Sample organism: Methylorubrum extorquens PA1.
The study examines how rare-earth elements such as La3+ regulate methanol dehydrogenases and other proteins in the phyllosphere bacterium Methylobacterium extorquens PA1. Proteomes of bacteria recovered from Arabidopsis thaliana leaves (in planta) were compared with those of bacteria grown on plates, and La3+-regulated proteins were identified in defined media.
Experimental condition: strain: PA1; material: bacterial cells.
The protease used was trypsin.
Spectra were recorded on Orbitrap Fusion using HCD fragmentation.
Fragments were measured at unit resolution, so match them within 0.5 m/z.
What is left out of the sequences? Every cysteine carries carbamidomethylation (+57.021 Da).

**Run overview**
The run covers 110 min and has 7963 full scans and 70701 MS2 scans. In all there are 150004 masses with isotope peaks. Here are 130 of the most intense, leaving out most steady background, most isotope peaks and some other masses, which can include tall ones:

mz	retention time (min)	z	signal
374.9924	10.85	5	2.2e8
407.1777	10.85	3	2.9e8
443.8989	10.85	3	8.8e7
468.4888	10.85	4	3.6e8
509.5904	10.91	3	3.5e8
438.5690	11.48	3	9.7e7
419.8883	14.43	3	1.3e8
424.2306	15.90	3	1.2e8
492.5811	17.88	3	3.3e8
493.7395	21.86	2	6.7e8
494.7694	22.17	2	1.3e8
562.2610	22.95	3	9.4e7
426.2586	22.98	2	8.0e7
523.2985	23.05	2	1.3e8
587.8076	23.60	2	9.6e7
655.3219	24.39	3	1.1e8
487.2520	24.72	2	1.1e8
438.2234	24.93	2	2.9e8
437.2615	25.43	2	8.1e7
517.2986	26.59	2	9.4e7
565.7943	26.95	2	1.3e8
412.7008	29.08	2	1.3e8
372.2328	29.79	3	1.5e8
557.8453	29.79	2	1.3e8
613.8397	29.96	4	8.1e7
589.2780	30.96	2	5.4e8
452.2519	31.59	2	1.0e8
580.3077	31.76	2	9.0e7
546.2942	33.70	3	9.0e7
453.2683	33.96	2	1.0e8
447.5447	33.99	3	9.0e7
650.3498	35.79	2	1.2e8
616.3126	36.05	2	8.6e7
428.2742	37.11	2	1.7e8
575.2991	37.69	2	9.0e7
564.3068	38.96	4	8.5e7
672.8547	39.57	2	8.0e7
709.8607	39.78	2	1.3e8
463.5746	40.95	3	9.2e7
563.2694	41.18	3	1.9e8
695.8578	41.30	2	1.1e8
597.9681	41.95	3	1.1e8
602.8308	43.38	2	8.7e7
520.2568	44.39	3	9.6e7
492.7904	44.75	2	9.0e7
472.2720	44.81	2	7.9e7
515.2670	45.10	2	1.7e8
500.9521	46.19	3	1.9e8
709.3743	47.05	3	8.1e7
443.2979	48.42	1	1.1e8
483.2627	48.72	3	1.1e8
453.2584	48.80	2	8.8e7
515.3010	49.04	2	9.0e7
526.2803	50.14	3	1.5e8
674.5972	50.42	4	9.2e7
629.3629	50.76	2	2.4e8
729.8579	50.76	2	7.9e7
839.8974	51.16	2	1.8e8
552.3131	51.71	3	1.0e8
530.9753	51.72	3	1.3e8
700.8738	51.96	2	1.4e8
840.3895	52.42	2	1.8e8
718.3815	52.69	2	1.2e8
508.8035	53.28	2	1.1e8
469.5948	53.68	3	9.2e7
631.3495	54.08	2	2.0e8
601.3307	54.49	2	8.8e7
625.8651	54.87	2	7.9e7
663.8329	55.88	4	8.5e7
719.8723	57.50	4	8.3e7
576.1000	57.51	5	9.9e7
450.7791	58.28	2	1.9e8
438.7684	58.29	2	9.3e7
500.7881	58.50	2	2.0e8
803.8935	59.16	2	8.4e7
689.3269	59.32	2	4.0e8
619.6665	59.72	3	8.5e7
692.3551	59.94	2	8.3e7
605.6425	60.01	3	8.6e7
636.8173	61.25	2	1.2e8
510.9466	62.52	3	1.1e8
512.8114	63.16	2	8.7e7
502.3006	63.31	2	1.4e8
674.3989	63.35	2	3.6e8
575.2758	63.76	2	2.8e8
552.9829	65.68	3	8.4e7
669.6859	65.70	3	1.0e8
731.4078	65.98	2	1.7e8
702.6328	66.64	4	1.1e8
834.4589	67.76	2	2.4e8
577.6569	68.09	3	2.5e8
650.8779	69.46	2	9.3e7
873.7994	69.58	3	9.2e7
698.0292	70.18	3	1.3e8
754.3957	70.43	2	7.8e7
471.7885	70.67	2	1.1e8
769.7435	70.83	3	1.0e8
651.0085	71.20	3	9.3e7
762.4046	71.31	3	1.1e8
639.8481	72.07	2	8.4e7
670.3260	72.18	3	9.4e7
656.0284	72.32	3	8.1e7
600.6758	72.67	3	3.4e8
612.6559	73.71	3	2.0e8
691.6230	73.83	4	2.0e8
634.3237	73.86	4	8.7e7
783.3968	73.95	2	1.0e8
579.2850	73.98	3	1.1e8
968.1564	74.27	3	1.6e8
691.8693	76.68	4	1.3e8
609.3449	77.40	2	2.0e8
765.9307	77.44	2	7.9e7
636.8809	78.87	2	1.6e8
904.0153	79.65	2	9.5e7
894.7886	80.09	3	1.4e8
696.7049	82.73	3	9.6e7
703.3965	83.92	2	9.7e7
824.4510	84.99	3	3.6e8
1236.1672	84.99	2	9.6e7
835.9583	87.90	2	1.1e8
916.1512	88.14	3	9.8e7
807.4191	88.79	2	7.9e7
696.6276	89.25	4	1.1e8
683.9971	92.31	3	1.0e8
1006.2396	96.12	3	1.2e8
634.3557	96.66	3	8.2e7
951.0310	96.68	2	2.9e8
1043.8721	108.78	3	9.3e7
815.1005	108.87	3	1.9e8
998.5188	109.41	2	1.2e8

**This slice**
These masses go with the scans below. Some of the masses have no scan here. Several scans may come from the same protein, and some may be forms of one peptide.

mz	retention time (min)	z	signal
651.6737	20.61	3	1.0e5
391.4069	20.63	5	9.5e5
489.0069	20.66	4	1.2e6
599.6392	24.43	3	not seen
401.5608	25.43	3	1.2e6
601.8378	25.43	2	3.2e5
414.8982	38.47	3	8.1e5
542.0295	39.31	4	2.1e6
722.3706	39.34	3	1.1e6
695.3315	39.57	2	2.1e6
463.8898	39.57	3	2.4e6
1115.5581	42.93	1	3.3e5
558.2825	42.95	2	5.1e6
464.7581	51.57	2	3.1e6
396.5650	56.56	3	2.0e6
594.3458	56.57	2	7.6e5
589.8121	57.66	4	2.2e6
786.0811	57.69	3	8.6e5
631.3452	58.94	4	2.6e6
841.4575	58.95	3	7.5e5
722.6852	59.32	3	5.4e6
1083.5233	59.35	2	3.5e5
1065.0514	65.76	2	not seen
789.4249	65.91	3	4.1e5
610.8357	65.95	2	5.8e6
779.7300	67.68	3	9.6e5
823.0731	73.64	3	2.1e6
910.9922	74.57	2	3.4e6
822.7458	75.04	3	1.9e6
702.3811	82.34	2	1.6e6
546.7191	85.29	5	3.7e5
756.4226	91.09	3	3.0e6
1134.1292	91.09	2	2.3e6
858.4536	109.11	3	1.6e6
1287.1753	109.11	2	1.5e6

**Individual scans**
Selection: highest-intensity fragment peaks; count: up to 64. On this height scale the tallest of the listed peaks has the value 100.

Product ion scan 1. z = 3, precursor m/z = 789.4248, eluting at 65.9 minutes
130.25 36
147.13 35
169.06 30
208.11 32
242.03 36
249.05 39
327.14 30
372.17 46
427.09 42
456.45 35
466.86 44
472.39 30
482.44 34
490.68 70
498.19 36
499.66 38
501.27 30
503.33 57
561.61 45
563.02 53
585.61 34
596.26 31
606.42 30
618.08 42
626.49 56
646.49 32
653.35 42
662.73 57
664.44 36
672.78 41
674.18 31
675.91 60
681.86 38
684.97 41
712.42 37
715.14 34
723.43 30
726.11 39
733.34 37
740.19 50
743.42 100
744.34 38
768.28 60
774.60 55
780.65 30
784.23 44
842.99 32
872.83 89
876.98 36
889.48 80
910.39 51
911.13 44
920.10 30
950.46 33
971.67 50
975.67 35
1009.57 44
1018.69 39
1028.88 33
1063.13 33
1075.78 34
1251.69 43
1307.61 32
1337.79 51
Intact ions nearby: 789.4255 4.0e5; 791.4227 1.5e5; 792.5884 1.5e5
Top hit: TAADLGRQPVDISAVEPASEIVK
Conf.: 99%
From: Glutamate synthase [NADPH] large chain (BK022_15095, A0A1S1P404, Methylorubrum extorquens)
Fragment annotation:
y1: 147.13
y6: 646.49
y7: 743.42
y9: 971.67
b5: 472.39
b9: 910.39
b10: 1009.57
b11++: 563.02
b13++: 662.73
y7 M+1: 744.34

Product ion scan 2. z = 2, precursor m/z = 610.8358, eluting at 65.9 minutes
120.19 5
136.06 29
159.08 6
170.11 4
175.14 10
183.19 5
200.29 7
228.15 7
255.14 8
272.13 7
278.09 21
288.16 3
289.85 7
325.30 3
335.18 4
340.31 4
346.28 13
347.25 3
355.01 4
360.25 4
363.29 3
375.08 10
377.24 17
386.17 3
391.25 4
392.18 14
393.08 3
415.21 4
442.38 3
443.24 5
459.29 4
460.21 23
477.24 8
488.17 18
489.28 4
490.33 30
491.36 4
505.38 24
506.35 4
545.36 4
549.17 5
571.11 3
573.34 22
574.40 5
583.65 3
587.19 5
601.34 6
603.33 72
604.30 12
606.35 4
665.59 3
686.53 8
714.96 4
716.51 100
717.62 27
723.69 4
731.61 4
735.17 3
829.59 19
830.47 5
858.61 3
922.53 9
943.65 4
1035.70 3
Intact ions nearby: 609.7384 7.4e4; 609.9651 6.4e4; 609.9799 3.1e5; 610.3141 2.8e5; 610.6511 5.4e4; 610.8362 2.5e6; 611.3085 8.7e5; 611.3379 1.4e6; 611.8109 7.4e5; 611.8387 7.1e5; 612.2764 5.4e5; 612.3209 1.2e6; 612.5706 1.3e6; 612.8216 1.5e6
Top hit: GGYNIIILSDR
Conf.: 99%
From: Glutamate synthase [NADPH] large chain (BK022_15095, A0A1S1P404, Methylorubrum extorquens)
Fragment annotation:
y1: 175.14
y3: 377.24
y4: 490.33
y5: 603.33
y6: 716.51
y7: 829.59
y8: 943.65
b3: 278.09
b4: 392.18
b5: 505.38
y2-H2O: 272.13
y3-NH3: 360.25
y10-H2O++: 573.34
b4-NH3: 375.08
b5-NH3: 488.17
b6-NH3: 601.34
a5: 477.24
imm(Y): 136.06
b4 M+1: 393.08
b5-NH3 M+1: 489.28
y4 M+1: 491.36
b5 M+1: 506.35
y5 M+1: 604.30
y6 M+1: 717.62
y7 M+1: 830.47

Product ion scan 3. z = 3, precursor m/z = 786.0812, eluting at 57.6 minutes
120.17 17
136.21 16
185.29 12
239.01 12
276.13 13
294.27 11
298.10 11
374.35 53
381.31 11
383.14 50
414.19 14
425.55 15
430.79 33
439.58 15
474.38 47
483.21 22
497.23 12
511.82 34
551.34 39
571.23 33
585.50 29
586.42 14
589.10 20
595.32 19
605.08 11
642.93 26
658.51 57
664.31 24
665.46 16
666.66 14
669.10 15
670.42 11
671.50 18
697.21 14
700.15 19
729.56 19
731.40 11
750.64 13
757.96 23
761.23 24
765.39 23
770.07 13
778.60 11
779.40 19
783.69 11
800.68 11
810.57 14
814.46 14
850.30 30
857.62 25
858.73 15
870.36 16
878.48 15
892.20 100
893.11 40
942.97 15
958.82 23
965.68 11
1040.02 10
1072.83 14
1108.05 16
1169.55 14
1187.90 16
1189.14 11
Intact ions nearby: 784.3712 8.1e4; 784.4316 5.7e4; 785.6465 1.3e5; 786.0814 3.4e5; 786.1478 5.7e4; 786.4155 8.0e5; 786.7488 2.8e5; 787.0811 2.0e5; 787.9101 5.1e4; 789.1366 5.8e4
Top hit: ARADHITISGFDGGTGAAPLTSIK
Conf.: 99%
From: Glutamate synthase [NADPH] large chain (BK022_15095, A0A1S1P404, Methylorubrum extorquens)
Fragment annotation:
y6: 658.51
y7: 729.56
y8: 800.68
y9: 857.62
y12: 1072.83
b4: 414.19
b5: 551.34
b5++: 276.13
b7: 765.39
b7++: 383.14
b8: 878.48
b9: 965.68
b10++: 511.82
b12++: 642.93
b13++: 671.50
b15++: 750.64
b17++: 814.46
b18++: 850.30
b16-H2O++: 770.07
b11++ or y13-H2O++: 585.50
imm(F): 120.17
y9 M+1: 858.73

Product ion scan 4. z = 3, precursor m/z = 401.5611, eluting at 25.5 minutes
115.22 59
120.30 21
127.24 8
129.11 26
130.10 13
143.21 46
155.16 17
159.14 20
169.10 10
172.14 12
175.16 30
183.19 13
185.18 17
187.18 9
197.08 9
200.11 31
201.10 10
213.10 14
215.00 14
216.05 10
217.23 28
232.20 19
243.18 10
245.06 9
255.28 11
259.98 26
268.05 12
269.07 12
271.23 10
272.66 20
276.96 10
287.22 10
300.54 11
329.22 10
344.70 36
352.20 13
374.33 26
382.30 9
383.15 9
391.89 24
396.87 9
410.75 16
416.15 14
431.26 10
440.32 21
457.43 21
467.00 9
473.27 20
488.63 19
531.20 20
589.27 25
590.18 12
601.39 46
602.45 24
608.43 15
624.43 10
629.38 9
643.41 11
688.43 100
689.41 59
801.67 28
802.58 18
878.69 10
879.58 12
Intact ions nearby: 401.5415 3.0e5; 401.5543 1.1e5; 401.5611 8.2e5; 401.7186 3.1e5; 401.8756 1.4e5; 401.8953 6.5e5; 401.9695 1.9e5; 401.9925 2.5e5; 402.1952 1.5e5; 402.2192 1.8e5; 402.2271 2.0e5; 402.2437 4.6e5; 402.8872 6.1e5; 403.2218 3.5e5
Top hit: AAGAMLSGAVAKR
Conf.: 99%
From: Glutamate synthase [NADPH] large chain (BK022_15095, A0A1S1P404, Methylorubrum extorquens)
Fragment annotation:
y1: 175.16
y3: 374.33
y4: 473.27
y6: 601.39
y7: 688.43
y7++: 344.70
y9++: 467.00
b2: 143.21
b3: 200.11
b4: 271.23
a2: 115.22
a3: 172.14
a4: 243.18
y6 M+1: 602.45
y7 M+1: 689.41

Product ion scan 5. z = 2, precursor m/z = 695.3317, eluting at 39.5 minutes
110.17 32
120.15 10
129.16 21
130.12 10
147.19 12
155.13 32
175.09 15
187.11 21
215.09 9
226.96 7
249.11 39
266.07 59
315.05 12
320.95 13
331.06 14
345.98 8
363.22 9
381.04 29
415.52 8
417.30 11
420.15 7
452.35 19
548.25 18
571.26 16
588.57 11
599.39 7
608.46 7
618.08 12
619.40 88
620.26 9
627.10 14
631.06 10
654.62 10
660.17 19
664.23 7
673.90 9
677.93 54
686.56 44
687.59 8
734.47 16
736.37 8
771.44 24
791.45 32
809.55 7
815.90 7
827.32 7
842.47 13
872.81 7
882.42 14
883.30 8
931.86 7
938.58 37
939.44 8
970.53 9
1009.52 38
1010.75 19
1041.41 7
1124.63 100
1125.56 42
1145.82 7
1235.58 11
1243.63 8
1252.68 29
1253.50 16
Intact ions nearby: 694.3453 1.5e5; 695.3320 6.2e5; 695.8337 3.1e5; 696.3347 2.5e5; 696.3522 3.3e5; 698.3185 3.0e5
Top hit: HQDAFGDAPIYR
Conf.: 99%
From: Glutamate synthase [NADPH] large chain (BK022_15095, A0A1S1P404, Methylorubrum extorquens)
Fragment annotation:
y1: 175.09
y4: 548.25
y5: 619.40
y6: 734.47
y7: 791.45
y8: 938.58
y9: 1009.52
y10: 1124.63
y11: 1252.68
y11++: 627.10
b2: 266.07
b3: 381.04
b4: 452.35
b5: 599.39
b7: 771.44
b8: 842.47
b11++: 608.46
y11-NH3: 1235.58
b2-NH3: 249.11
b3-H2O: 363.22
a5: 571.26
precursor-H2O++: 686.56
imm(F): 120.15
y5 M+1: 620.26
y10 M+1: 1125.56
y11 M+1: 1253.50

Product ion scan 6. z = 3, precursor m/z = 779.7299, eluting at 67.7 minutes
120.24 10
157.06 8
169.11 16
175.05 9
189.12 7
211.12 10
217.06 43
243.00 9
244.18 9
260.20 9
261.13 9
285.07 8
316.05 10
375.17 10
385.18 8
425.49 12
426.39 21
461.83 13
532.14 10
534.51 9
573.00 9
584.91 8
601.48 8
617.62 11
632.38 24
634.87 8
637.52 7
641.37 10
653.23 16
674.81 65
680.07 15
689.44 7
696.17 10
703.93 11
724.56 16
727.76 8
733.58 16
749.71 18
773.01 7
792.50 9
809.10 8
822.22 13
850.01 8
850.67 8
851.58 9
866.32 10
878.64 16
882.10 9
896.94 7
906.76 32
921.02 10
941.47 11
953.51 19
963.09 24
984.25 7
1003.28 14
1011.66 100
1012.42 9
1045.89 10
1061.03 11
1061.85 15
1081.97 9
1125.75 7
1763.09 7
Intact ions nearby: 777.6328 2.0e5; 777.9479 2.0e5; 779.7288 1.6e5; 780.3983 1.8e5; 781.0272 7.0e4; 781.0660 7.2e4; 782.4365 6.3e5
Top hit: TDVPLLDRQQAFGYTQEDLK
Conf.: 99%
From: Glutamate synthase [NADPH] large chain (BK022_15095, A0A1S1P404, Methylorubrum extorquens)
Fragment annotation:
y2: 260.20
y3: 375.17
y5: 632.38
y6: 733.58
y8: 953.51
y13++: 792.50
y14++: 850.01
y15++: 906.76
y16++: 963.09
y17++: 1011.66
y17+++: 674.81
y18++: 1061.03
b2: 217.06
b3: 316.05
y11-H2O++: 641.37
a2: 189.12
a4: 385.18
imm(F): 120.24

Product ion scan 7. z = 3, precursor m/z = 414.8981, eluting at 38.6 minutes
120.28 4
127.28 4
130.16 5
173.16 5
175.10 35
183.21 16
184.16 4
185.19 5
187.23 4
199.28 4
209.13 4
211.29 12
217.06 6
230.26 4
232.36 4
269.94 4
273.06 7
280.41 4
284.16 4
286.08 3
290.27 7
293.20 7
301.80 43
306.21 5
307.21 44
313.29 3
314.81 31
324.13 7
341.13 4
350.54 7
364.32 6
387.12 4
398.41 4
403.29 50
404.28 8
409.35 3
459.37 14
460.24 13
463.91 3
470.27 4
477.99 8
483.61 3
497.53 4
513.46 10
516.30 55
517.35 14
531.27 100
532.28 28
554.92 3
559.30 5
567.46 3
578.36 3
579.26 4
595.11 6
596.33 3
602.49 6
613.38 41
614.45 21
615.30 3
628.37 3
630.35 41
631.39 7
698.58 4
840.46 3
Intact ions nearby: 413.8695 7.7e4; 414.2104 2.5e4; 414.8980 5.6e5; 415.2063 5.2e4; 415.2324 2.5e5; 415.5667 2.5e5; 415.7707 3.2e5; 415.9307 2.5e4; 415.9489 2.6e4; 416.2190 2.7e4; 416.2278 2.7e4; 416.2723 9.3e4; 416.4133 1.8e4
Top hit: ASRTDVPLLDR
Conf.: 99%
From: Glutamate synthase [NADPH] large chain (BK022_15095, A0A1S1P404, Methylorubrum extorquens)
Fragment annotation:
y1: 175.10
y2: 290.27
y3: 403.29
y4: 516.30
y5: 613.38
y5++: 307.21
b5: 531.27
b6: 630.35
b7++: 364.32
b8: 840.46
y3 M+1: 404.28
y4 M+1: 517.35
b5 M+1: 532.28
y5 M+1: 614.45
b6 M+1: 631.39

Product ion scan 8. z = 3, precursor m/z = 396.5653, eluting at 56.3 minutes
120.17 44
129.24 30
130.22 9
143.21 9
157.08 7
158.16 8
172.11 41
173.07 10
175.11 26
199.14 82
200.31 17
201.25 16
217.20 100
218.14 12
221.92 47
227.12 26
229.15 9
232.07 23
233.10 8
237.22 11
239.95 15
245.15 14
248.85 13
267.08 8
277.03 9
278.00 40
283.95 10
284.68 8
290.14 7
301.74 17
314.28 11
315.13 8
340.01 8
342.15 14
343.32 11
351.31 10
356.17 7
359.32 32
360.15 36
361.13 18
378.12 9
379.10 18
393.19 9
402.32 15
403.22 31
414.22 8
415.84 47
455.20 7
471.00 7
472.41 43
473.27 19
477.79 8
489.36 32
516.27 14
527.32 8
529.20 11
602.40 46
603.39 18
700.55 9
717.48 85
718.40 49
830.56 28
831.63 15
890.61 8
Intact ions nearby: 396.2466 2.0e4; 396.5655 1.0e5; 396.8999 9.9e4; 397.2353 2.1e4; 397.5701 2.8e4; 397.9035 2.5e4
Top hit: MLLIDLEKGR
Conf.: 99%
From: Glutamate synthase [NADPH] large chain (BK022_15095, A0A1S1P404, Methylorubrum extorquens)
Fragment annotation:
y1: 175.11
y2: 232.07
y3: 360.15
y4: 489.36
y5: 602.40
y5++: 301.74
y6: 717.48
y6++: 359.32
y7: 830.56
y7++: 415.84
y8++: 472.41
y9++: 529.20
b2: 245.15
y1-H2O: 157.08
y1-NH3: 158.16
b2-H2O: 227.12
b5-H2O++: 284.68
a2: 217.20
y5 M+1: 603.39
y6 M+1: 718.40
y7 M+1: 831.63

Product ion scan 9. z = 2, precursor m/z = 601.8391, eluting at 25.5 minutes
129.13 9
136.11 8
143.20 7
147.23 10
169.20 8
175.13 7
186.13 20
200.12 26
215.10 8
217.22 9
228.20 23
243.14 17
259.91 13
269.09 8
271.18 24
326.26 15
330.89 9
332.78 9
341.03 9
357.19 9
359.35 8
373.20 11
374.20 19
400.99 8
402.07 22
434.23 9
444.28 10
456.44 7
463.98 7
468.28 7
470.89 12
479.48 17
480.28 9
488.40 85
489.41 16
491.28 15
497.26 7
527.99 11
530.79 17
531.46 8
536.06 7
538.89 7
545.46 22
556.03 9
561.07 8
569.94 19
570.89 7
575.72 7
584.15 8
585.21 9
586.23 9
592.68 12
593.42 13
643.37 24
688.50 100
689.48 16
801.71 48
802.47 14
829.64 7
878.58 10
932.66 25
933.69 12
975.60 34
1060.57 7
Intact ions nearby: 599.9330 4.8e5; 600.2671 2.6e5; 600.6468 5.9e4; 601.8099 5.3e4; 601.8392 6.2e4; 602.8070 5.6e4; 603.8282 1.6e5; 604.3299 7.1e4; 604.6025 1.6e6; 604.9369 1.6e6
The same neutral mass as scan 4, in a different charge state and at about the same time. Recurring here: scan 4's b2, b3, b4, y1 and y7.
Top hit: AAGAMLSGAVAKR
Conf.: 99%
From: Glutamate synthase [NADPH] large chain (BK022_15095, A0A1S1P404, Methylorubrum extorquens)
Fragment annotation:
y1: 175.13
y7: 688.50
y8: 801.71
y9: 932.66
y11: 1060.57
y11++: 530.79
b2: 143.20
b3: 200.12
b4: 271.18
b5: 402.07
b10: 829.64
y3-NH3: 357.19
y4-NH3: 456.44
b6-H2O: 497.26
a4: 243.14
y3 or a5: 374.20
precursor-H2O++: 592.68
y7 M+1: 689.48
y9 M+1: 933.69

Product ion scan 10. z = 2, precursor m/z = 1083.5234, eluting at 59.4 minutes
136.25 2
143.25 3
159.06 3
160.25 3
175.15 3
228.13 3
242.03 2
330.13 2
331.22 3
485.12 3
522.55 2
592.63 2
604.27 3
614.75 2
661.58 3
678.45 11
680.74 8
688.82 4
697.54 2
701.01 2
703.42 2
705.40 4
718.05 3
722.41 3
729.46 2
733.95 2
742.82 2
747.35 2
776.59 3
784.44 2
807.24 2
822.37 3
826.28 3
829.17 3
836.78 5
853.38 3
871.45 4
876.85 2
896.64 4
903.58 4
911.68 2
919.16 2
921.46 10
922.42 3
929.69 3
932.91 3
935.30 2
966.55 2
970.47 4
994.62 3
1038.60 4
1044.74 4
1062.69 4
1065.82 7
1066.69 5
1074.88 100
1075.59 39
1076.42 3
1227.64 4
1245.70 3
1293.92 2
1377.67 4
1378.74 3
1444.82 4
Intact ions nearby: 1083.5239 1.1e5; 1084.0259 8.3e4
Top hit: QVFIGCPASVADQDAFERR
Conf.: 99%
From: Glutamate synthase [NADPH] large chain (BK022_15095, A0A1S1P404, Methylorubrum extorquens)
Fragment annotation:
y1: 175.15
y2: 331.22
y5: 678.45
y7: 921.46
y16++: 896.64
b2: 228.13
b6: 705.40
b12: 1245.70
y7-H2O: 903.58
y13-NH3: 1444.82
b7-H2O: 784.44
b12-H2O: 1227.64
precursor-H2O++: 1074.88
y7 M+1: 922.42

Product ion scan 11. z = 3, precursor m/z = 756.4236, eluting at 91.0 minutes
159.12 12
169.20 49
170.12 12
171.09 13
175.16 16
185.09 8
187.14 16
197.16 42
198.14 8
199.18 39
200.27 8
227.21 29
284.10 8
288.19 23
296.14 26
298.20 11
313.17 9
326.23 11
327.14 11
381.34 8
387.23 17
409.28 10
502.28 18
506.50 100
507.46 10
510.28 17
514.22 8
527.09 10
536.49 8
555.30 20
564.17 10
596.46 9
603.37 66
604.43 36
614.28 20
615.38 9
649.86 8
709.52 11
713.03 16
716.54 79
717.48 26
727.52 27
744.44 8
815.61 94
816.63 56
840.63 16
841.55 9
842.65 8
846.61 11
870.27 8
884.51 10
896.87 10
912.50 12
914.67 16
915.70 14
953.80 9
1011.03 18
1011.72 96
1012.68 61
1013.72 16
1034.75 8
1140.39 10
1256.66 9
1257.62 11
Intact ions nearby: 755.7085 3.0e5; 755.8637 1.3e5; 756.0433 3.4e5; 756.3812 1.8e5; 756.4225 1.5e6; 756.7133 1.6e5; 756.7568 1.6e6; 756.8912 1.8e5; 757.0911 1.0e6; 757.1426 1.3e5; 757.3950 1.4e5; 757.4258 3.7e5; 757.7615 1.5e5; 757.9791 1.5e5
Top hit: LIAGAETAIETGEPVVLTDVIR
Conf.: 99%
From: Glutamate synthase [NADPH] large chain (BK022_15095, A0A1S1P404, Methylorubrum extorquens)
Fragment annotation:
y1: 175.16
y2: 288.19
y3: 387.23
y4: 502.28
y5: 603.37
y6: 716.54
y7: 815.61
y8: 914.67
y9: 1011.72
y9++: 506.50
y12++: 649.86
b2: 227.21
b3: 298.20
b6: 555.30
b8: 727.52
b9: 840.63
b13: 1256.66
b8-H2O: 709.52
a2: 199.18
y6 M+1: 717.48
y7 M+1: 816.63
b9 M+1: 841.55
y9 M+1: 1012.68

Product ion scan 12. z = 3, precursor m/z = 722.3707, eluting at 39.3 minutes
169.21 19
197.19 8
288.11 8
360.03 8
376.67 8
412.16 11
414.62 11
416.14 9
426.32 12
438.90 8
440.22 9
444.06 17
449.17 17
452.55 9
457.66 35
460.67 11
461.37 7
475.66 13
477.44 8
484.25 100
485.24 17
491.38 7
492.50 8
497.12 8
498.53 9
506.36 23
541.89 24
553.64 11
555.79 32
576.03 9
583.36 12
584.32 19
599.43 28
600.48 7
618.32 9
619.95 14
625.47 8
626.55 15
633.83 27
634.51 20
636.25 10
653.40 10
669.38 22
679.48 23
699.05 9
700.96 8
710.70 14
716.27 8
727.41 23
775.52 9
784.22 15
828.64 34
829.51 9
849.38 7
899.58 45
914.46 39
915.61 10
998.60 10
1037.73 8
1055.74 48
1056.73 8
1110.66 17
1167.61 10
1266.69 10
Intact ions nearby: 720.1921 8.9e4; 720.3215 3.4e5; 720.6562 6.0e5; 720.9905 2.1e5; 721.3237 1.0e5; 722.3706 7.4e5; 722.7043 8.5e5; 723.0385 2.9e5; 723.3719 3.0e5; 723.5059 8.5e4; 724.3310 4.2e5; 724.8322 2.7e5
Top hit: KCHLNTCPVGVATQDPVLR
Conf.: 99%
From: Glutamate synthase [NADPH] large chain (BK022_15095, A0A1S1P404, Methylorubrum extorquens)
Fragment annotation:
y2: 288.11
y4: 484.25
y5: 599.43
y6: 727.41
y7: 828.64
y8: 899.58
y9: 998.60
y10: 1055.74
b3: 426.32
b5: 653.40
b7: 914.46
b7++: 457.66
b8++: 506.36
b9: 1110.66
b9++: 555.79
b10: 1167.61
b10++: 584.32
b11: 1266.69
b11++: 633.83
b12++: 669.38
b14++: 784.22
y10-H2O: 1037.73
y12++ or y17+++: 626.55
y4 M+1: 485.24
y5 M+1: 600.48
y7 M+1: 829.51
b7 M+1: 915.61
y10 M+1: 1056.73

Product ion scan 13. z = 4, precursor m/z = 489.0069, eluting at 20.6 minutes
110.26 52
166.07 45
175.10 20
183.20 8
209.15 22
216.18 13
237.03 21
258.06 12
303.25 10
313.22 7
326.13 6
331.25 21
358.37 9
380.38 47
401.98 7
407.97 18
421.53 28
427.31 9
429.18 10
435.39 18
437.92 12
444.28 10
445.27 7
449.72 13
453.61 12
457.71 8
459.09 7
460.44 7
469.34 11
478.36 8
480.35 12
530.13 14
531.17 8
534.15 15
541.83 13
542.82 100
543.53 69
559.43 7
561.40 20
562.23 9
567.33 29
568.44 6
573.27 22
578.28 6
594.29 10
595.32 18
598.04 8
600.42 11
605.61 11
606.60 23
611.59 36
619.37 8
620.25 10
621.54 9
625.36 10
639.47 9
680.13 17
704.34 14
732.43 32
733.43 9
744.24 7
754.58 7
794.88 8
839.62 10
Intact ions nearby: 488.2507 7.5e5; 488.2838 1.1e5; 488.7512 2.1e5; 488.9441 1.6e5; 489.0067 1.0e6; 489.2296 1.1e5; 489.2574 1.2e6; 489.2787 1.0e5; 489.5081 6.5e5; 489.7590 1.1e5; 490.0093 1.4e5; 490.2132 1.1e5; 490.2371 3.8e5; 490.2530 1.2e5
Top hit: HVETQHHPIDTVLDRR
Conf.: 99%
From: Glutamate synthase [NADPH] large chain (BK022_15095, A0A1S1P404, Methylorubrum extorquens)
Fragment annotation:
y1: 175.10
y2: 331.25
y2++: 166.07
y4: 559.43
y6++: 380.38
y7++: 437.92
y9++: 542.82
y10++: 611.59
y11++: 680.13
y12++: 744.24
b5: 595.32
b6: 732.43
b7++: 435.39
b10++: 598.04
b13++: 754.58
y2-H2O: 313.22
b5-NH3: 578.28
b11-H2O++: 639.47
a2: 209.15
a6: 704.34
b6 M+1: 733.43

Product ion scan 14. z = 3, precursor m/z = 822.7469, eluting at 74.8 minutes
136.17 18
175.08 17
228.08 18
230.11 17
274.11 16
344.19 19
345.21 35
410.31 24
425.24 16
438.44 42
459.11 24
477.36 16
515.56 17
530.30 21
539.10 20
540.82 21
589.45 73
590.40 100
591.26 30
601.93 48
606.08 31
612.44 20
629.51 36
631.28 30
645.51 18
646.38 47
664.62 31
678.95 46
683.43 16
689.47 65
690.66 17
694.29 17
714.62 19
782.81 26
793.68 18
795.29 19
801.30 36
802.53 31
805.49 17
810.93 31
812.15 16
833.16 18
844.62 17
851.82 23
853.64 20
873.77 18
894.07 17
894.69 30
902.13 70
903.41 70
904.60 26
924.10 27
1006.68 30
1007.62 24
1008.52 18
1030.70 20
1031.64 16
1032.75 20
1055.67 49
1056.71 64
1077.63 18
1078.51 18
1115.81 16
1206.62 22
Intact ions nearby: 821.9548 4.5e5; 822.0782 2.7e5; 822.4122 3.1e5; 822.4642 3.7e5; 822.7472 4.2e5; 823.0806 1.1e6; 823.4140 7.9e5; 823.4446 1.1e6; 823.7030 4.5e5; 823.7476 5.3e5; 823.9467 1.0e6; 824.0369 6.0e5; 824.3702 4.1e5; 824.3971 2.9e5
Top hit: HAGGPWETGLAETQQTLVMNGLR
Conf.: 99%
From: Glutamate synthase [NADPH] large chain (BK022_15095, A0A1S1P404, Methylorubrum extorquens)
Fragment annotation:
y1: 175.08
y3: 345.21
y4: 459.11
y5: 590.40
y6: 689.47
y8: 903.41
y11++: 631.28
b10: 1006.68
b11: 1077.63
b12: 1206.62
b15++: 782.81
b16++: 833.16
b11-H2O++: 530.30
b13-H2O++: 645.51
y5 M+1: 591.26
y6 M+1: 690.66
y8 M+1: 904.60
b10 M+1: 1007.62

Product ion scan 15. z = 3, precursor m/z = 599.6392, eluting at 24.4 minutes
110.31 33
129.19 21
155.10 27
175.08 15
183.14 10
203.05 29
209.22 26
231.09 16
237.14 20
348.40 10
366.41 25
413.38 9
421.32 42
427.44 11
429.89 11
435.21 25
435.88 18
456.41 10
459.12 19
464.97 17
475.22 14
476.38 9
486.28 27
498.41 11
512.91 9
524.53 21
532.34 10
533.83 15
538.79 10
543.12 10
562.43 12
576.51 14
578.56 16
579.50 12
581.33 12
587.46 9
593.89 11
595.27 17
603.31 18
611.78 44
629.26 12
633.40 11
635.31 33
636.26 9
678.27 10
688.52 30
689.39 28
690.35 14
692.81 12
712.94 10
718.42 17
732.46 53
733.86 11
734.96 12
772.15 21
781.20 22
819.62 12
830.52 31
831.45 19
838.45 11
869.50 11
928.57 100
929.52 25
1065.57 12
Relative to scan 13, the neutral mass is about 156.10 Da lighter. Shared peaks include that scan's b5, b6, b7++ and y1. Shifted by that mass, divided by the ion's charge: scan 13's y9++ to 464.97 (y8++ here).
Top hit: HVETQHHPIDTVLDR
Conf.: 99%
From: Glutamate synthase [NADPH] large chain (BK022_15095, A0A1S1P404, Methylorubrum extorquens)
Fragment annotation:
y1: 175.08
y5: 603.31
y6: 718.42
y8: 928.57
y8++: 464.97
y9: 1065.57
y13++: 781.20
y14++: 830.52
b2: 237.14
b5: 595.27
b6: 732.46
b7: 869.50
b7++: 435.21
a2: 209.22
precursor-H2O+++: 593.89
imm(H): 110.31
y8 M+1: 929.52

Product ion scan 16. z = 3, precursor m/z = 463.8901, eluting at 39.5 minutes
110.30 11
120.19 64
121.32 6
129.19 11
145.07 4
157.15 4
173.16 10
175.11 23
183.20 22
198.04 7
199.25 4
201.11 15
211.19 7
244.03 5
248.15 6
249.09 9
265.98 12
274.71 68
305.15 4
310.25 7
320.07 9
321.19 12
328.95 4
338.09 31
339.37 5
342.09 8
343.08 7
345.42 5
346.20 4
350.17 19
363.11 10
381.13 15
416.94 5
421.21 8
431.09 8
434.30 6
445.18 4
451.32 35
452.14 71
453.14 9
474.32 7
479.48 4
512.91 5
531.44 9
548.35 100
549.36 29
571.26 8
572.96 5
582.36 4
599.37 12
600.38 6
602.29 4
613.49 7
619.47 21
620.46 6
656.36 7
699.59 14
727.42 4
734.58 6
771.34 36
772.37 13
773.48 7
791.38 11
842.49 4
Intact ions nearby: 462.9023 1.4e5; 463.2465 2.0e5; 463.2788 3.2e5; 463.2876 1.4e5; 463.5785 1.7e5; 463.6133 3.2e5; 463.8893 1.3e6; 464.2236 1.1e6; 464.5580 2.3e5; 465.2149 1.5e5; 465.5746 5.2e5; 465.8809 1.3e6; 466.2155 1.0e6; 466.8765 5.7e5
Same neutral mass as scan 5, in a different charge state and at about the same time. Shared peaks include that scan's b2, b3, b4, b7, y1, y4, y5 and y7.
Top hit: HQDAFGDAPIYR
Conf.: 99%
From: Glutamate synthase [NADPH] large chain (BK022_15095, A0A1S1P404, Methylorubrum extorquens)
Fragment annotation:
y1: 175.11
y2: 338.09
y3: 451.32
y4: 548.35
y4++: 274.71
y5: 619.47
y5++: 310.25
y7: 791.38
b2: 265.98
b3: 381.13
b4: 452.14
b6: 656.36
b7: 771.34
y1-H2O: 157.15
y2-NH3: 321.19
y5-NH3: 602.29
b2-H2O: 248.15
b2-NH3: 249.09
b3-H2O: 363.11
a5: 571.26
b11-H2O++ or b5: 599.37
imm(F): 120.19
b4 M+1: 453.14
y4 M+1: 549.36
y5 M+1: 620.46
b7 M+1: 772.37

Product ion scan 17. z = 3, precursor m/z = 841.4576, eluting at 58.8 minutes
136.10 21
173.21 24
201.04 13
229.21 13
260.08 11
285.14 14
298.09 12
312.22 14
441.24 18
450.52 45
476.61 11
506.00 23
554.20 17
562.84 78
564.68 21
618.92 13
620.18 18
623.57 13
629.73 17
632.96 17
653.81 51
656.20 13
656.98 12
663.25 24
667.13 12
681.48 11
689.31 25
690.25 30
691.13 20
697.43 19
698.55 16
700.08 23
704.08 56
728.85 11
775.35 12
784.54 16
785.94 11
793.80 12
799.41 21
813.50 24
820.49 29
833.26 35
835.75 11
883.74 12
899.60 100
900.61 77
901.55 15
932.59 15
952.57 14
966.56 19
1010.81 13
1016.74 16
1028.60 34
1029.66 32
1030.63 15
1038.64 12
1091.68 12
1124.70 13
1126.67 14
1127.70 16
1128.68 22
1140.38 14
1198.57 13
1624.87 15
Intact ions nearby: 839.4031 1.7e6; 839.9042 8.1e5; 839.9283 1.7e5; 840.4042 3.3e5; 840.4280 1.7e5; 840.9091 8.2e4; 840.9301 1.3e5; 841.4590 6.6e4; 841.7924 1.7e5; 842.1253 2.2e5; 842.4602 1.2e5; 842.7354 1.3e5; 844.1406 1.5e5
Relative to scan 1, the neutral mass is about 156.10 Da heavier. Shared peaks include scan 1's b11++. Moved by the same mass: scan 1's y7 to 899.60 (y8 here), y9 to 1127.70 (y10 here).
Top hit: TAADLGRQPVDISAVEPASEIVKR
Conf.: 90%
From: Glutamate synthase [NADPH] large chain (BK022_15095, A0A1S1P404, Methylorubrum extorquens)
Fragment annotation:
y8: 899.60
y8++: 450.52
y9: 1028.60
y10: 1127.70
y11: 1198.57
y13++: 700.08
y21++: 1140.38
b2: 173.21
b8: 813.50
b11: 1124.70
b11++: 562.84
b13++: 663.25
b13-H2O++: 653.81
y7-H2O or y22+++: 784.54
precursor-H2O+++: 835.75

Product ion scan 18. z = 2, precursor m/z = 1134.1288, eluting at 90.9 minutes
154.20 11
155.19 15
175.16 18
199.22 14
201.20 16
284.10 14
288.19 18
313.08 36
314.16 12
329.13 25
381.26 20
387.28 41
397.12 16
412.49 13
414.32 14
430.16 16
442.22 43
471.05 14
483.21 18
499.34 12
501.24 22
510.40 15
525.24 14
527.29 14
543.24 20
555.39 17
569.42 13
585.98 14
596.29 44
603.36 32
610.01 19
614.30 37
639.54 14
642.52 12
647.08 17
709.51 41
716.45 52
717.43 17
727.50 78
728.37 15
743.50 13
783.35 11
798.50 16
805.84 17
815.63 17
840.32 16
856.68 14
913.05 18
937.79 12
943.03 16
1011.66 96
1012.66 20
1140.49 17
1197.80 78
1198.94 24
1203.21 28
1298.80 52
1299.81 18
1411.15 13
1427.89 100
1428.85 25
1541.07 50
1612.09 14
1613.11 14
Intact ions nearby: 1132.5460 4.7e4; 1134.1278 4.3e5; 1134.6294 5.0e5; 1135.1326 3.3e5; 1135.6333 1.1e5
Same neutral mass as scan 11, at another charge and at about the same time. Shared peaks include that scan's b8, y1, y2, y3, y5, y6, y7 and y9.
Top hit: LIAGAETAIETGEPVVLTDVIR
Conf.: 99%
From: Glutamate synthase [NADPH] large chain (BK022_15095, A0A1S1P404, Methylorubrum extorquens)
Fragment annotation:
y1: 175.16
y2: 288.19
y3: 387.28
y5: 603.36
y6: 716.45
y7: 815.63
y9: 1011.66
y11: 1197.80
y12: 1298.80
y13: 1427.89
y14: 1541.07
y15: 1612.09
b6: 555.39
b8: 727.50
y7-NH3: 798.50
b8-H2O: 709.51
a2: 199.22
a6: 527.29
y6 M+1: 717.43
b8 M+1: 728.37
y9 M+1: 1012.66
y11 M+1: 1198.94
y12 M+1: 1299.81
y13 M+1: 1428.85
y15 M+1: 1613.11

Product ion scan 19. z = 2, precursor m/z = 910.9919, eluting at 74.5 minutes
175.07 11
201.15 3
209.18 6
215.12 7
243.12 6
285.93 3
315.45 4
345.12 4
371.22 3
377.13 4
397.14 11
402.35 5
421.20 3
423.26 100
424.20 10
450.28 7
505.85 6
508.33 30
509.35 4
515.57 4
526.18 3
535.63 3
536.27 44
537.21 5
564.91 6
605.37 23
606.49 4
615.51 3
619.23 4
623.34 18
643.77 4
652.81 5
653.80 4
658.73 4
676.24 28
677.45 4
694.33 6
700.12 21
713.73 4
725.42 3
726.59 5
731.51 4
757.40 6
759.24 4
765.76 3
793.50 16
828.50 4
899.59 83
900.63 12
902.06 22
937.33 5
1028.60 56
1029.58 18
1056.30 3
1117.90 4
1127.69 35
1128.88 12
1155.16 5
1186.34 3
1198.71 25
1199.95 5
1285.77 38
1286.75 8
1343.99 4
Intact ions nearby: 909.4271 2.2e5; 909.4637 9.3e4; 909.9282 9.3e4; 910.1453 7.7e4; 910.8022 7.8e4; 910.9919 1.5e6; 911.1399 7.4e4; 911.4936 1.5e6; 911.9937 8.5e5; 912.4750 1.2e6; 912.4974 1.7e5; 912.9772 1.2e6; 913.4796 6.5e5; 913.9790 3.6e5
Compared with scan 17, this peptide measures about 701.38 Da lighter. Recurring here: that scan's y8, y8++, y9, y10, y11 and y13++. Moved by the same mass: that scan's b11 to 423.26 (b4 here).
Top hit: [Gln->pyro-Glu]-QPVDISAVEPASEIVKR
Conf.: 99%
From: Glutamate synthase [NADPH] large chain (BK022_15095, A0A1S1P404, Methylorubrum extorquens)
Fragment annotation:
y1: 175.07
y3: 402.35
y6: 731.51
y8: 899.59
y8++: 450.28
y9: 1028.60
y10: 1127.69
y11: 1198.71
y12: 1285.77
y13++: 700.12
b2: 209.18
b4: 423.26
b5: 536.27
b6: 623.34
b7: 694.33
b8: 793.50
b6-H2O: 605.37
b7-H2O: 676.24
a5: 508.33
precursor-H2O++: 902.06
b4 M+1: 424.20
b5 M+1: 537.21
b6-H2O M+1: 606.49
y8 M+1: 900.63
y9 M+1: 1029.58
y10 M+1: 1128.88
y12 M+1: 1286.75

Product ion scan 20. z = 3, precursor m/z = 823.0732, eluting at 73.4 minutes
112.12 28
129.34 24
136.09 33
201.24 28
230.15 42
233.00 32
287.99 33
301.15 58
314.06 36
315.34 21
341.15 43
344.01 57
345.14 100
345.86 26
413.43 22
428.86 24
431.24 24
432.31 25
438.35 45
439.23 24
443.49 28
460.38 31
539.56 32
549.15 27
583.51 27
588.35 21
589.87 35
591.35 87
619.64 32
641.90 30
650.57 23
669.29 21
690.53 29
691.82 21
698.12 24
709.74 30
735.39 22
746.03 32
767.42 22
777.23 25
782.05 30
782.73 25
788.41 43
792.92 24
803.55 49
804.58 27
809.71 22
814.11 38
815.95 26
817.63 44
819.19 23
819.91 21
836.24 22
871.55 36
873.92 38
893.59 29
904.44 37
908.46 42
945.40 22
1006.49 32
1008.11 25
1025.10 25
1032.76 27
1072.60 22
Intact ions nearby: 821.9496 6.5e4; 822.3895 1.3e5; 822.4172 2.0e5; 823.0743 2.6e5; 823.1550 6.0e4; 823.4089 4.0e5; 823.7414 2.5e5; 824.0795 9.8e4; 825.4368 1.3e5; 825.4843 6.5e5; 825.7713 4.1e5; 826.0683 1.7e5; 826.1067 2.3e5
Against scan 14, this peptide measures about 0.98 Da heavier. Shared peaks include scan 14's b10, b15++ and y3.
Top hit: HAGGPWETGLAETQQTLVMN[Deamidated]GLR
Conf.: 98%
From: Glutamate synthase [NADPH] large chain (BK022_15095, A0A1S1P404, Methylorubrum extorquens)
Fragment annotation:
y2: 287.99
y3: 345.14
y4: 460.38
y5: 591.35
y6: 690.53
y6++: 345.86
y7: 803.55
y8: 904.44
y9: 1032.76
b7: 735.39
b8: 836.24
b9: 893.59
b10: 1006.49
b11++: 539.56
b15++: 782.73
b6-H2O: 588.35
y7 M+1: 804.58

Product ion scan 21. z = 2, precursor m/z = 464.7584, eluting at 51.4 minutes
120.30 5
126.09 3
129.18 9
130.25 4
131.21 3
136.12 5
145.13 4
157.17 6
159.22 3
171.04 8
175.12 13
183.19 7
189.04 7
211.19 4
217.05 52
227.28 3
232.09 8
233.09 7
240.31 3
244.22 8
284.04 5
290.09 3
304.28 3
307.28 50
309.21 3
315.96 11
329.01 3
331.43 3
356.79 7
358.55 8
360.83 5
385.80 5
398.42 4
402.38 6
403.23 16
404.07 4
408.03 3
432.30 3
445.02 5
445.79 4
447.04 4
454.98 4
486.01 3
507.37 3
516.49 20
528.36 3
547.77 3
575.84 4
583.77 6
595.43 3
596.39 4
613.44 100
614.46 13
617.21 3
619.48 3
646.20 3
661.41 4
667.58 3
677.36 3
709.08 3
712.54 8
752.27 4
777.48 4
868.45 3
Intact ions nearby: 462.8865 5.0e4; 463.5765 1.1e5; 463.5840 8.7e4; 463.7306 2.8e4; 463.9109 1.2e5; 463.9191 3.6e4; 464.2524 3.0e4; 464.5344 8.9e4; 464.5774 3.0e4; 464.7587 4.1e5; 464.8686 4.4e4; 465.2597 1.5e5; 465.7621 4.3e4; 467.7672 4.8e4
Against scan 7, the neutral mass is about 314.17 Da lighter. Recurring here: scan 7's y1, y2, y3, y4, y5 and y5++. Moved by the same mass: that scan's b5 to 217.05 (b2 here), b6 to 315.96 (b3 here).
Top hit: TDVPLLDR
Conf.: 99%
From: Glutamate synthase [NADPH] large chain (BK022_15095, A0A1S1P404, Methylorubrum extorquens)
Fragment annotation:
y1: 175.12
y2: 290.09
y3: 403.23
y4: 516.49
y5: 613.44
y5++: 307.28
y6: 712.54
b2: 217.05
b3: 315.96
y1-H2O: 157.17
y5-H2O: 595.43
y5-NH3: 596.39
a2: 189.04
y3 M+1: 404.07
y5 M+1: 614.46

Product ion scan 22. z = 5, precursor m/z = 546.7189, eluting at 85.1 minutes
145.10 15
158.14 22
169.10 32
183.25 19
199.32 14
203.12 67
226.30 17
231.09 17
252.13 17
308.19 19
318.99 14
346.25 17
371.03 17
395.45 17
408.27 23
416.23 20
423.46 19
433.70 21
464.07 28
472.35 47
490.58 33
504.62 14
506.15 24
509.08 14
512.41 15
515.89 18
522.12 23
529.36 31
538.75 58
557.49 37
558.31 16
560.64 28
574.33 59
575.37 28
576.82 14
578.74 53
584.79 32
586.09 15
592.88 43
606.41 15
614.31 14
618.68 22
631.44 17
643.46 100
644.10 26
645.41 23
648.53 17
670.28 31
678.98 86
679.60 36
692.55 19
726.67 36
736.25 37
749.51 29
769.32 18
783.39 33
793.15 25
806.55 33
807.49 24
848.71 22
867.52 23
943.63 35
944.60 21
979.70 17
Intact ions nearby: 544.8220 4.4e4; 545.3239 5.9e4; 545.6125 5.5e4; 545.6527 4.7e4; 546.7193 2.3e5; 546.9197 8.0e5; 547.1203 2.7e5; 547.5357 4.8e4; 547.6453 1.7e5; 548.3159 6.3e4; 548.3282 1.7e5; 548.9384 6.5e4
Top hit: MVGPDRIPIPALLATAAVHNYLIRK
Conf.: 99%
From: Glutamate synthase [NADPH] large chain (BK022_15095, A0A1S1P404, Methylorubrum extorquens)
Fragment annotation:
y3: 416.23
y4: 529.36
y5: 692.55
y6: 806.55
y7: 943.63
y8++: 522.12
y9++: 557.49
y10++: 592.88
y11++: 643.46
y12++: 678.98
y16+++: 584.79
b2: 231.09
b7: 769.32
b8++: 433.70
b9: 979.70
b10++: 538.75
b11++: 574.33
y4-NH3: 512.41
a2: 203.12
y7++ or a5: 472.35
y7 M+1: 944.60

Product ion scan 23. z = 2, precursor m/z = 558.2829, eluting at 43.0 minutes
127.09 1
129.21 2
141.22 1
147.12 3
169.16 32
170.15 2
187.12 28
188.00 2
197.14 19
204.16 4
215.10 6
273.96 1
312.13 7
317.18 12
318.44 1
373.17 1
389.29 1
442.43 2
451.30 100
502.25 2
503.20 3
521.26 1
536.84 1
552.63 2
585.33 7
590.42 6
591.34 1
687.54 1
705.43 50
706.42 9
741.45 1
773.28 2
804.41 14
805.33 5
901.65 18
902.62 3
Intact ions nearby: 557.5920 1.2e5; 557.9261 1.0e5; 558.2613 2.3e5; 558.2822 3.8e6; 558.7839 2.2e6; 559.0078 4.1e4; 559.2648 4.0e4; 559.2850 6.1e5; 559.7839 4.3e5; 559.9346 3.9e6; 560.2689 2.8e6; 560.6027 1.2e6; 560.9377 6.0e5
Top hit: DVPVDSADLGK
Conf.: 99%
From: Glutamate synthase [NADPH] large chain (BK022_15095, A0A1S1P404, Methylorubrum extorquens)
Fragment annotation:
y1: 147.12
y2: 204.16
y3: 317.18
y5: 503.20
y6: 590.42
y7: 705.43
y8: 804.41
y9: 901.65
y9++: 451.30
b2: 215.10
b3: 312.13
y1-H2O: 129.21
b2-H2O: 197.14
a6: 585.33
a2 or y2-NH3: 187.12
y6 M+1: 591.34
y7 M+1: 706.42
y8 M+1: 805.33
y9 M+1: 902.62

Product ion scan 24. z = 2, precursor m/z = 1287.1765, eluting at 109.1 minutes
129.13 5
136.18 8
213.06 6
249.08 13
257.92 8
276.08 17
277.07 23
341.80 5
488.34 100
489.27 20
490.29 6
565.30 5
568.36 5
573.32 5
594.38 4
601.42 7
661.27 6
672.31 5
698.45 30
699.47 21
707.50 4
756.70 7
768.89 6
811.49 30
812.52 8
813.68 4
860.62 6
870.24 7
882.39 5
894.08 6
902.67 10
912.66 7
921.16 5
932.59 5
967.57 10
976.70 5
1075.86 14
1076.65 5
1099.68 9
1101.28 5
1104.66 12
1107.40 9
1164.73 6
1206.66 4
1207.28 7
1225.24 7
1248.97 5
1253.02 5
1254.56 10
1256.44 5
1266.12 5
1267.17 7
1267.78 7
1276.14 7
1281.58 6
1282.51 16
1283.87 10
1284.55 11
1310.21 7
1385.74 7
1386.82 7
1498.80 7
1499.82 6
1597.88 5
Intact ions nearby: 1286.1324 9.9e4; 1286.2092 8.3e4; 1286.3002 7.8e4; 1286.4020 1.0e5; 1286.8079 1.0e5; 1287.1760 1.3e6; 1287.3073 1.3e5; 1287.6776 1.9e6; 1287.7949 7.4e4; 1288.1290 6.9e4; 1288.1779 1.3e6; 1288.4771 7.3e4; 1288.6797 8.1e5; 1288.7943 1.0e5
Top hit: YIVTDDGLVVLASEMGVLPIPDEK
Conf.: 99%
From: Glutamate synthase [NADPH] large chain (BK022_15095, A0A1S1P404, Methylorubrum extorquens)
Fragment annotation:
y2: 276.08
y4: 488.34
y5: 601.42
y6: 698.45
y7: 811.49
y9: 967.57
y13: 1385.74
y14: 1498.80
y15: 1597.88
y21++: 1099.68
b2: 277.07
b6: 707.50
b9: 976.70
b10: 1075.86
y1-H2O: 129.13
a2: 249.08
y4 M+1: 489.27
y7 M+1: 812.52
y13 M+1: 1386.82
y14 M+1: 1499.82

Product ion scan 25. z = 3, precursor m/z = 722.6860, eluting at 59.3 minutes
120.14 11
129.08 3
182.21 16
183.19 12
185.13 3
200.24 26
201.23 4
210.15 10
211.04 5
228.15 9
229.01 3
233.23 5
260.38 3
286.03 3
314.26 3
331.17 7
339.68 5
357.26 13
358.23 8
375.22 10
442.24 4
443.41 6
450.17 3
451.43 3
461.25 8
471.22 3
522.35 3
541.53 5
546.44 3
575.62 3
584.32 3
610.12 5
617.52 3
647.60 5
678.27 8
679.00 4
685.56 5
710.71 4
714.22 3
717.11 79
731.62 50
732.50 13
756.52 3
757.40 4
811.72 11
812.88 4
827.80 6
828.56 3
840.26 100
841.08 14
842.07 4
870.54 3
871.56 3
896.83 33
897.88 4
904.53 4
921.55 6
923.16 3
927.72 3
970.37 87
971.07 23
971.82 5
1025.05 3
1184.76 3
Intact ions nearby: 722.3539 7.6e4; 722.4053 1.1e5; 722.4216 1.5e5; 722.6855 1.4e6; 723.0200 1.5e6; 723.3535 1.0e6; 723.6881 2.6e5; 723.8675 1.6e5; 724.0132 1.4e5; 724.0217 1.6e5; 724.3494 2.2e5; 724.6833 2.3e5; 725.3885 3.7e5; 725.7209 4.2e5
Same neutral mass as scan 10, at another charge and at about the same time. Recurring here: scan 10's b2, y2, y7 and y16++.
Top hit: QVFIGCPASVADQDAFERR
Conf.: 99%
From: Glutamate synthase [NADPH] large chain (BK022_15095, A0A1S1P404, Methylorubrum extorquens)
Fragment annotation:
y2: 331.17
y7: 921.55
y7++: 461.25
y13++: 731.62
y14++: 811.72
y15++: 840.26
y16++: 896.83
y17++: 970.37
b2: 228.15
b3: 375.22
y2-NH3: 314.26
y3-H2O: 442.24
y7-NH3: 904.53
b2-H2O: 210.15
b3-H2O: 357.26
b4-NH3: 471.22
a2: 200.24
precursor-H2O+++: 717.11
imm(F): 120.14

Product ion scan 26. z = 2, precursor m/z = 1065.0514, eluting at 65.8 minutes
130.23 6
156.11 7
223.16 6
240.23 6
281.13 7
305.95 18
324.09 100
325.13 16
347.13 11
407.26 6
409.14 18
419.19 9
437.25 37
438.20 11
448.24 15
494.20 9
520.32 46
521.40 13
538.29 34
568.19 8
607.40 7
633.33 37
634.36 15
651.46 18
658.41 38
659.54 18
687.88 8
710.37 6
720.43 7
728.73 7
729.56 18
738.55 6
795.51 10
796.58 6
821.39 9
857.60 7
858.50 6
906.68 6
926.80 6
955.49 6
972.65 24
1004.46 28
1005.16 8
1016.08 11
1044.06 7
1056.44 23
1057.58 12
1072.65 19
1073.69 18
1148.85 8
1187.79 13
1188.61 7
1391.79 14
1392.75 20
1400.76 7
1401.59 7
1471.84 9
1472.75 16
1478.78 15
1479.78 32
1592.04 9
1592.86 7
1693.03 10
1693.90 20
Against scan 3, this peptide measures about 227.13 Da lighter. Recurring here: that scan's y6, y7, y9 and y12. Moved by the same mass: that scan's b5 to 324.09 (b3 here), b7 to 538.29 (b5 here), b8 to 651.46 (b6 here), b9 to 738.55 (b7 here).
Top hit: ADHITISGFDGGTGAAPLTSIK
Conf.: 99%
From: Glutamate synthase [NADPH] large chain (BK022_15095, A0A1S1P404, Methylorubrum extorquens)
Fragment annotation:
y3: 347.13
y4: 448.24
y6: 658.41
y7: 729.56
y9: 857.60
y12: 1072.65
y13: 1187.79
y15: 1391.79
y16: 1478.78
y17: 1592.04
y18: 1693.03
b3: 324.09
b4: 437.25
b5: 538.29
b6: 651.46
b7: 738.55
b8: 795.51
b15: 1400.76
b16: 1471.84
y1-NH3: 130.23
b4-H2O: 419.19
b5-H2O: 520.32
b6-H2O: 633.33
b7-H2O: 720.43
a7: 710.37
b4 M+1: 438.20
b5-H2O M+1: 521.40
b6-H2O M+1: 634.36
y6 M+1: 659.54
y13 M+1: 1188.61
b15 M+1: 1401.59
y17 M+1: 1592.86

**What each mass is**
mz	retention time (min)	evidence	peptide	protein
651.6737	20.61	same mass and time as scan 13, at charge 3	HVETQHHPIDTVLDRR	Glutamate synthase [NADPH] large chain (A0A1S1P404)
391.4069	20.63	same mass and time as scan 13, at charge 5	HVETQHHPIDTVLDRR	Glutamate synthase [NADPH] large chain (A0A1S1P404)
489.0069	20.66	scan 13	HVETQHHPIDTVLDRR	Glutamate synthase [NADPH] large chain (A0A1S1P404)
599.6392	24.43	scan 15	HVETQHHPIDTVLDR	Glutamate synthase [NADPH] large chain (A0A1S1P404)
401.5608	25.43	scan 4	AAGAMLSGAVAKR	Glutamate synthase [NADPH] large chain (A0A1S1P404)
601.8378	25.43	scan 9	AAGAMLSGAVAKR	Glutamate synthase [NADPH] large chain (A0A1S1P404)
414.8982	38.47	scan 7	ASRTDVPLLDR	Glutamate synthase [NADPH] large chain (A0A1S1P404)
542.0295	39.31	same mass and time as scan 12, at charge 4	KCHLNTCPVGVATQDPVLR	Glutamate synthase [NADPH] large chain (A0A1S1P404)
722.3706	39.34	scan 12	KCHLNTCPVGVATQDPVLR	Glutamate synthase [NADPH] large chain (A0A1S1P404)
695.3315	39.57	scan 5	HQDAFGDAPIYR	Glutamate synthase [NADPH] large chain (A0A1S1P404)
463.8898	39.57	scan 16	HQDAFGDAPIYR	Glutamate synthase [NADPH] large chain (A0A1S1P404)
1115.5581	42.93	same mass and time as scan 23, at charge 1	DVPVDSADLGK	Glutamate synthase [NADPH] large chain (A0A1S1P404)
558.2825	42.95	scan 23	DVPVDSADLGK	Glutamate synthase [NADPH] large chain (A0A1S1P404)
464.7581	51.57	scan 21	TDVPLLDR	Glutamate synthase [NADPH] large chain (A0A1S1P404)
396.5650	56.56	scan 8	MLLIDLEKGR	Glutamate synthase [NADPH] large chain (A0A1S1P404)
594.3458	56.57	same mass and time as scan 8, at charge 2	MLLIDLEKGR	Glutamate synthase [NADPH] large chain (A0A1S1P404)
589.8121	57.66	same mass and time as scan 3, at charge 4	ARADHITISGFDGGTGAAPLTSIK	Glutamate synthase [NADPH] large chain (A0A1S1P404)
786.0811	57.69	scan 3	ARADHITISGFDGGTGAAPLTSIK	Glutamate synthase [NADPH] large chain (A0A1S1P404)
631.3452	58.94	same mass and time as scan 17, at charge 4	TAADLGRQPVDISAVEPASEIVKR	Glutamate synthase [NADPH] large chain (A0A1S1P404)
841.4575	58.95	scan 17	TAADLGRQPVDISAVEPASEIVKR	Glutamate synthase [NADPH] large chain (A0A1S1P404)
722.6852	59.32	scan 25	QVFIGCPASVADQDAFERR	Glutamate synthase [NADPH] large chain (A0A1S1P404)
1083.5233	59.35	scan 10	QVFIGCPASVADQDAFERR	Glutamate synthase [NADPH] large chain (A0A1S1P404)
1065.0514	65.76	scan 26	ADHITISGFDGGTGAAPLTSIK	Glutamate synthase [NADPH] large chain (A0A1S1P404)
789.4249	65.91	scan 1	TAADLGRQPVDISAVEPASEIVK	Glutamate synthase [NADPH] large chain (A0A1S1P404)
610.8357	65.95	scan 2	GGYNIIILSDR	Glutamate synthase [NADPH] large chain (A0A1S1P404)
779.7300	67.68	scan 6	TDVPLLDRQQAFGYTQEDLK	Glutamate synthase [NADPH] large chain (A0A1S1P404)
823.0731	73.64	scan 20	HAGGPWETGLAETQQTLVMN[Deamidated]GLR	Glutamate synthase [NADPH] large chain (A0A1S1P404)
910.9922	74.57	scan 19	[Gln->pyro-Glu]-QPVDISAVEPASEIVKR	Glutamate synthase [NADPH] large chain (A0A1S1P404)
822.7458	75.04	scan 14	HAGGPWETGLAETQQTLVMNGLR	Glutamate synthase [NADPH] large chain (A0A1S1P404)
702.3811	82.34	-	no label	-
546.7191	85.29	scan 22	MVGPDRIPIPALLATAAVHNYLIRK	Glutamate synthase [NADPH] large chain (A0A1S1P404)
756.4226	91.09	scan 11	LIAGAETAIETGEPVVLTDVIR	Glutamate synthase [NADPH] large chain (A0A1S1P404)
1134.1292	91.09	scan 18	LIAGAETAIETGEPVVLTDVIR	Glutamate synthase [NADPH] large chain (A0A1S1P404)
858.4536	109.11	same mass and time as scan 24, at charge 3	YIVTDDGLVVLASEMGVLPIPDEK	Glutamate synthase [NADPH] large chain (A0A1S1P404)
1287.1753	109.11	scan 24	YIVTDDGLVVLASEMGVLPIPDEK	Glutamate synthase [NADPH] large chain (A0A1S1P404)

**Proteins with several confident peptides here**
- Scans 1, 2, 3, 4, 5, 6, 7, 8, 9, 10, 11, 12, 13, 14, 15, 16, 17, 18, 19, 20, 21, 22, 23, 24, 25 and 26: 21 peptides of Glutamate synthase [NADPH] large chain (BK022_15095, A0A1S1P404, Methylorubrum extorquens). These scans cover residues 159-169, 180-198, 409-432, 444-453, 491-513, 655-690, 817-828, 893-916, 1080-1126, 1171-1189, 1265-1302 and 1307-1319 of its 1572 residues.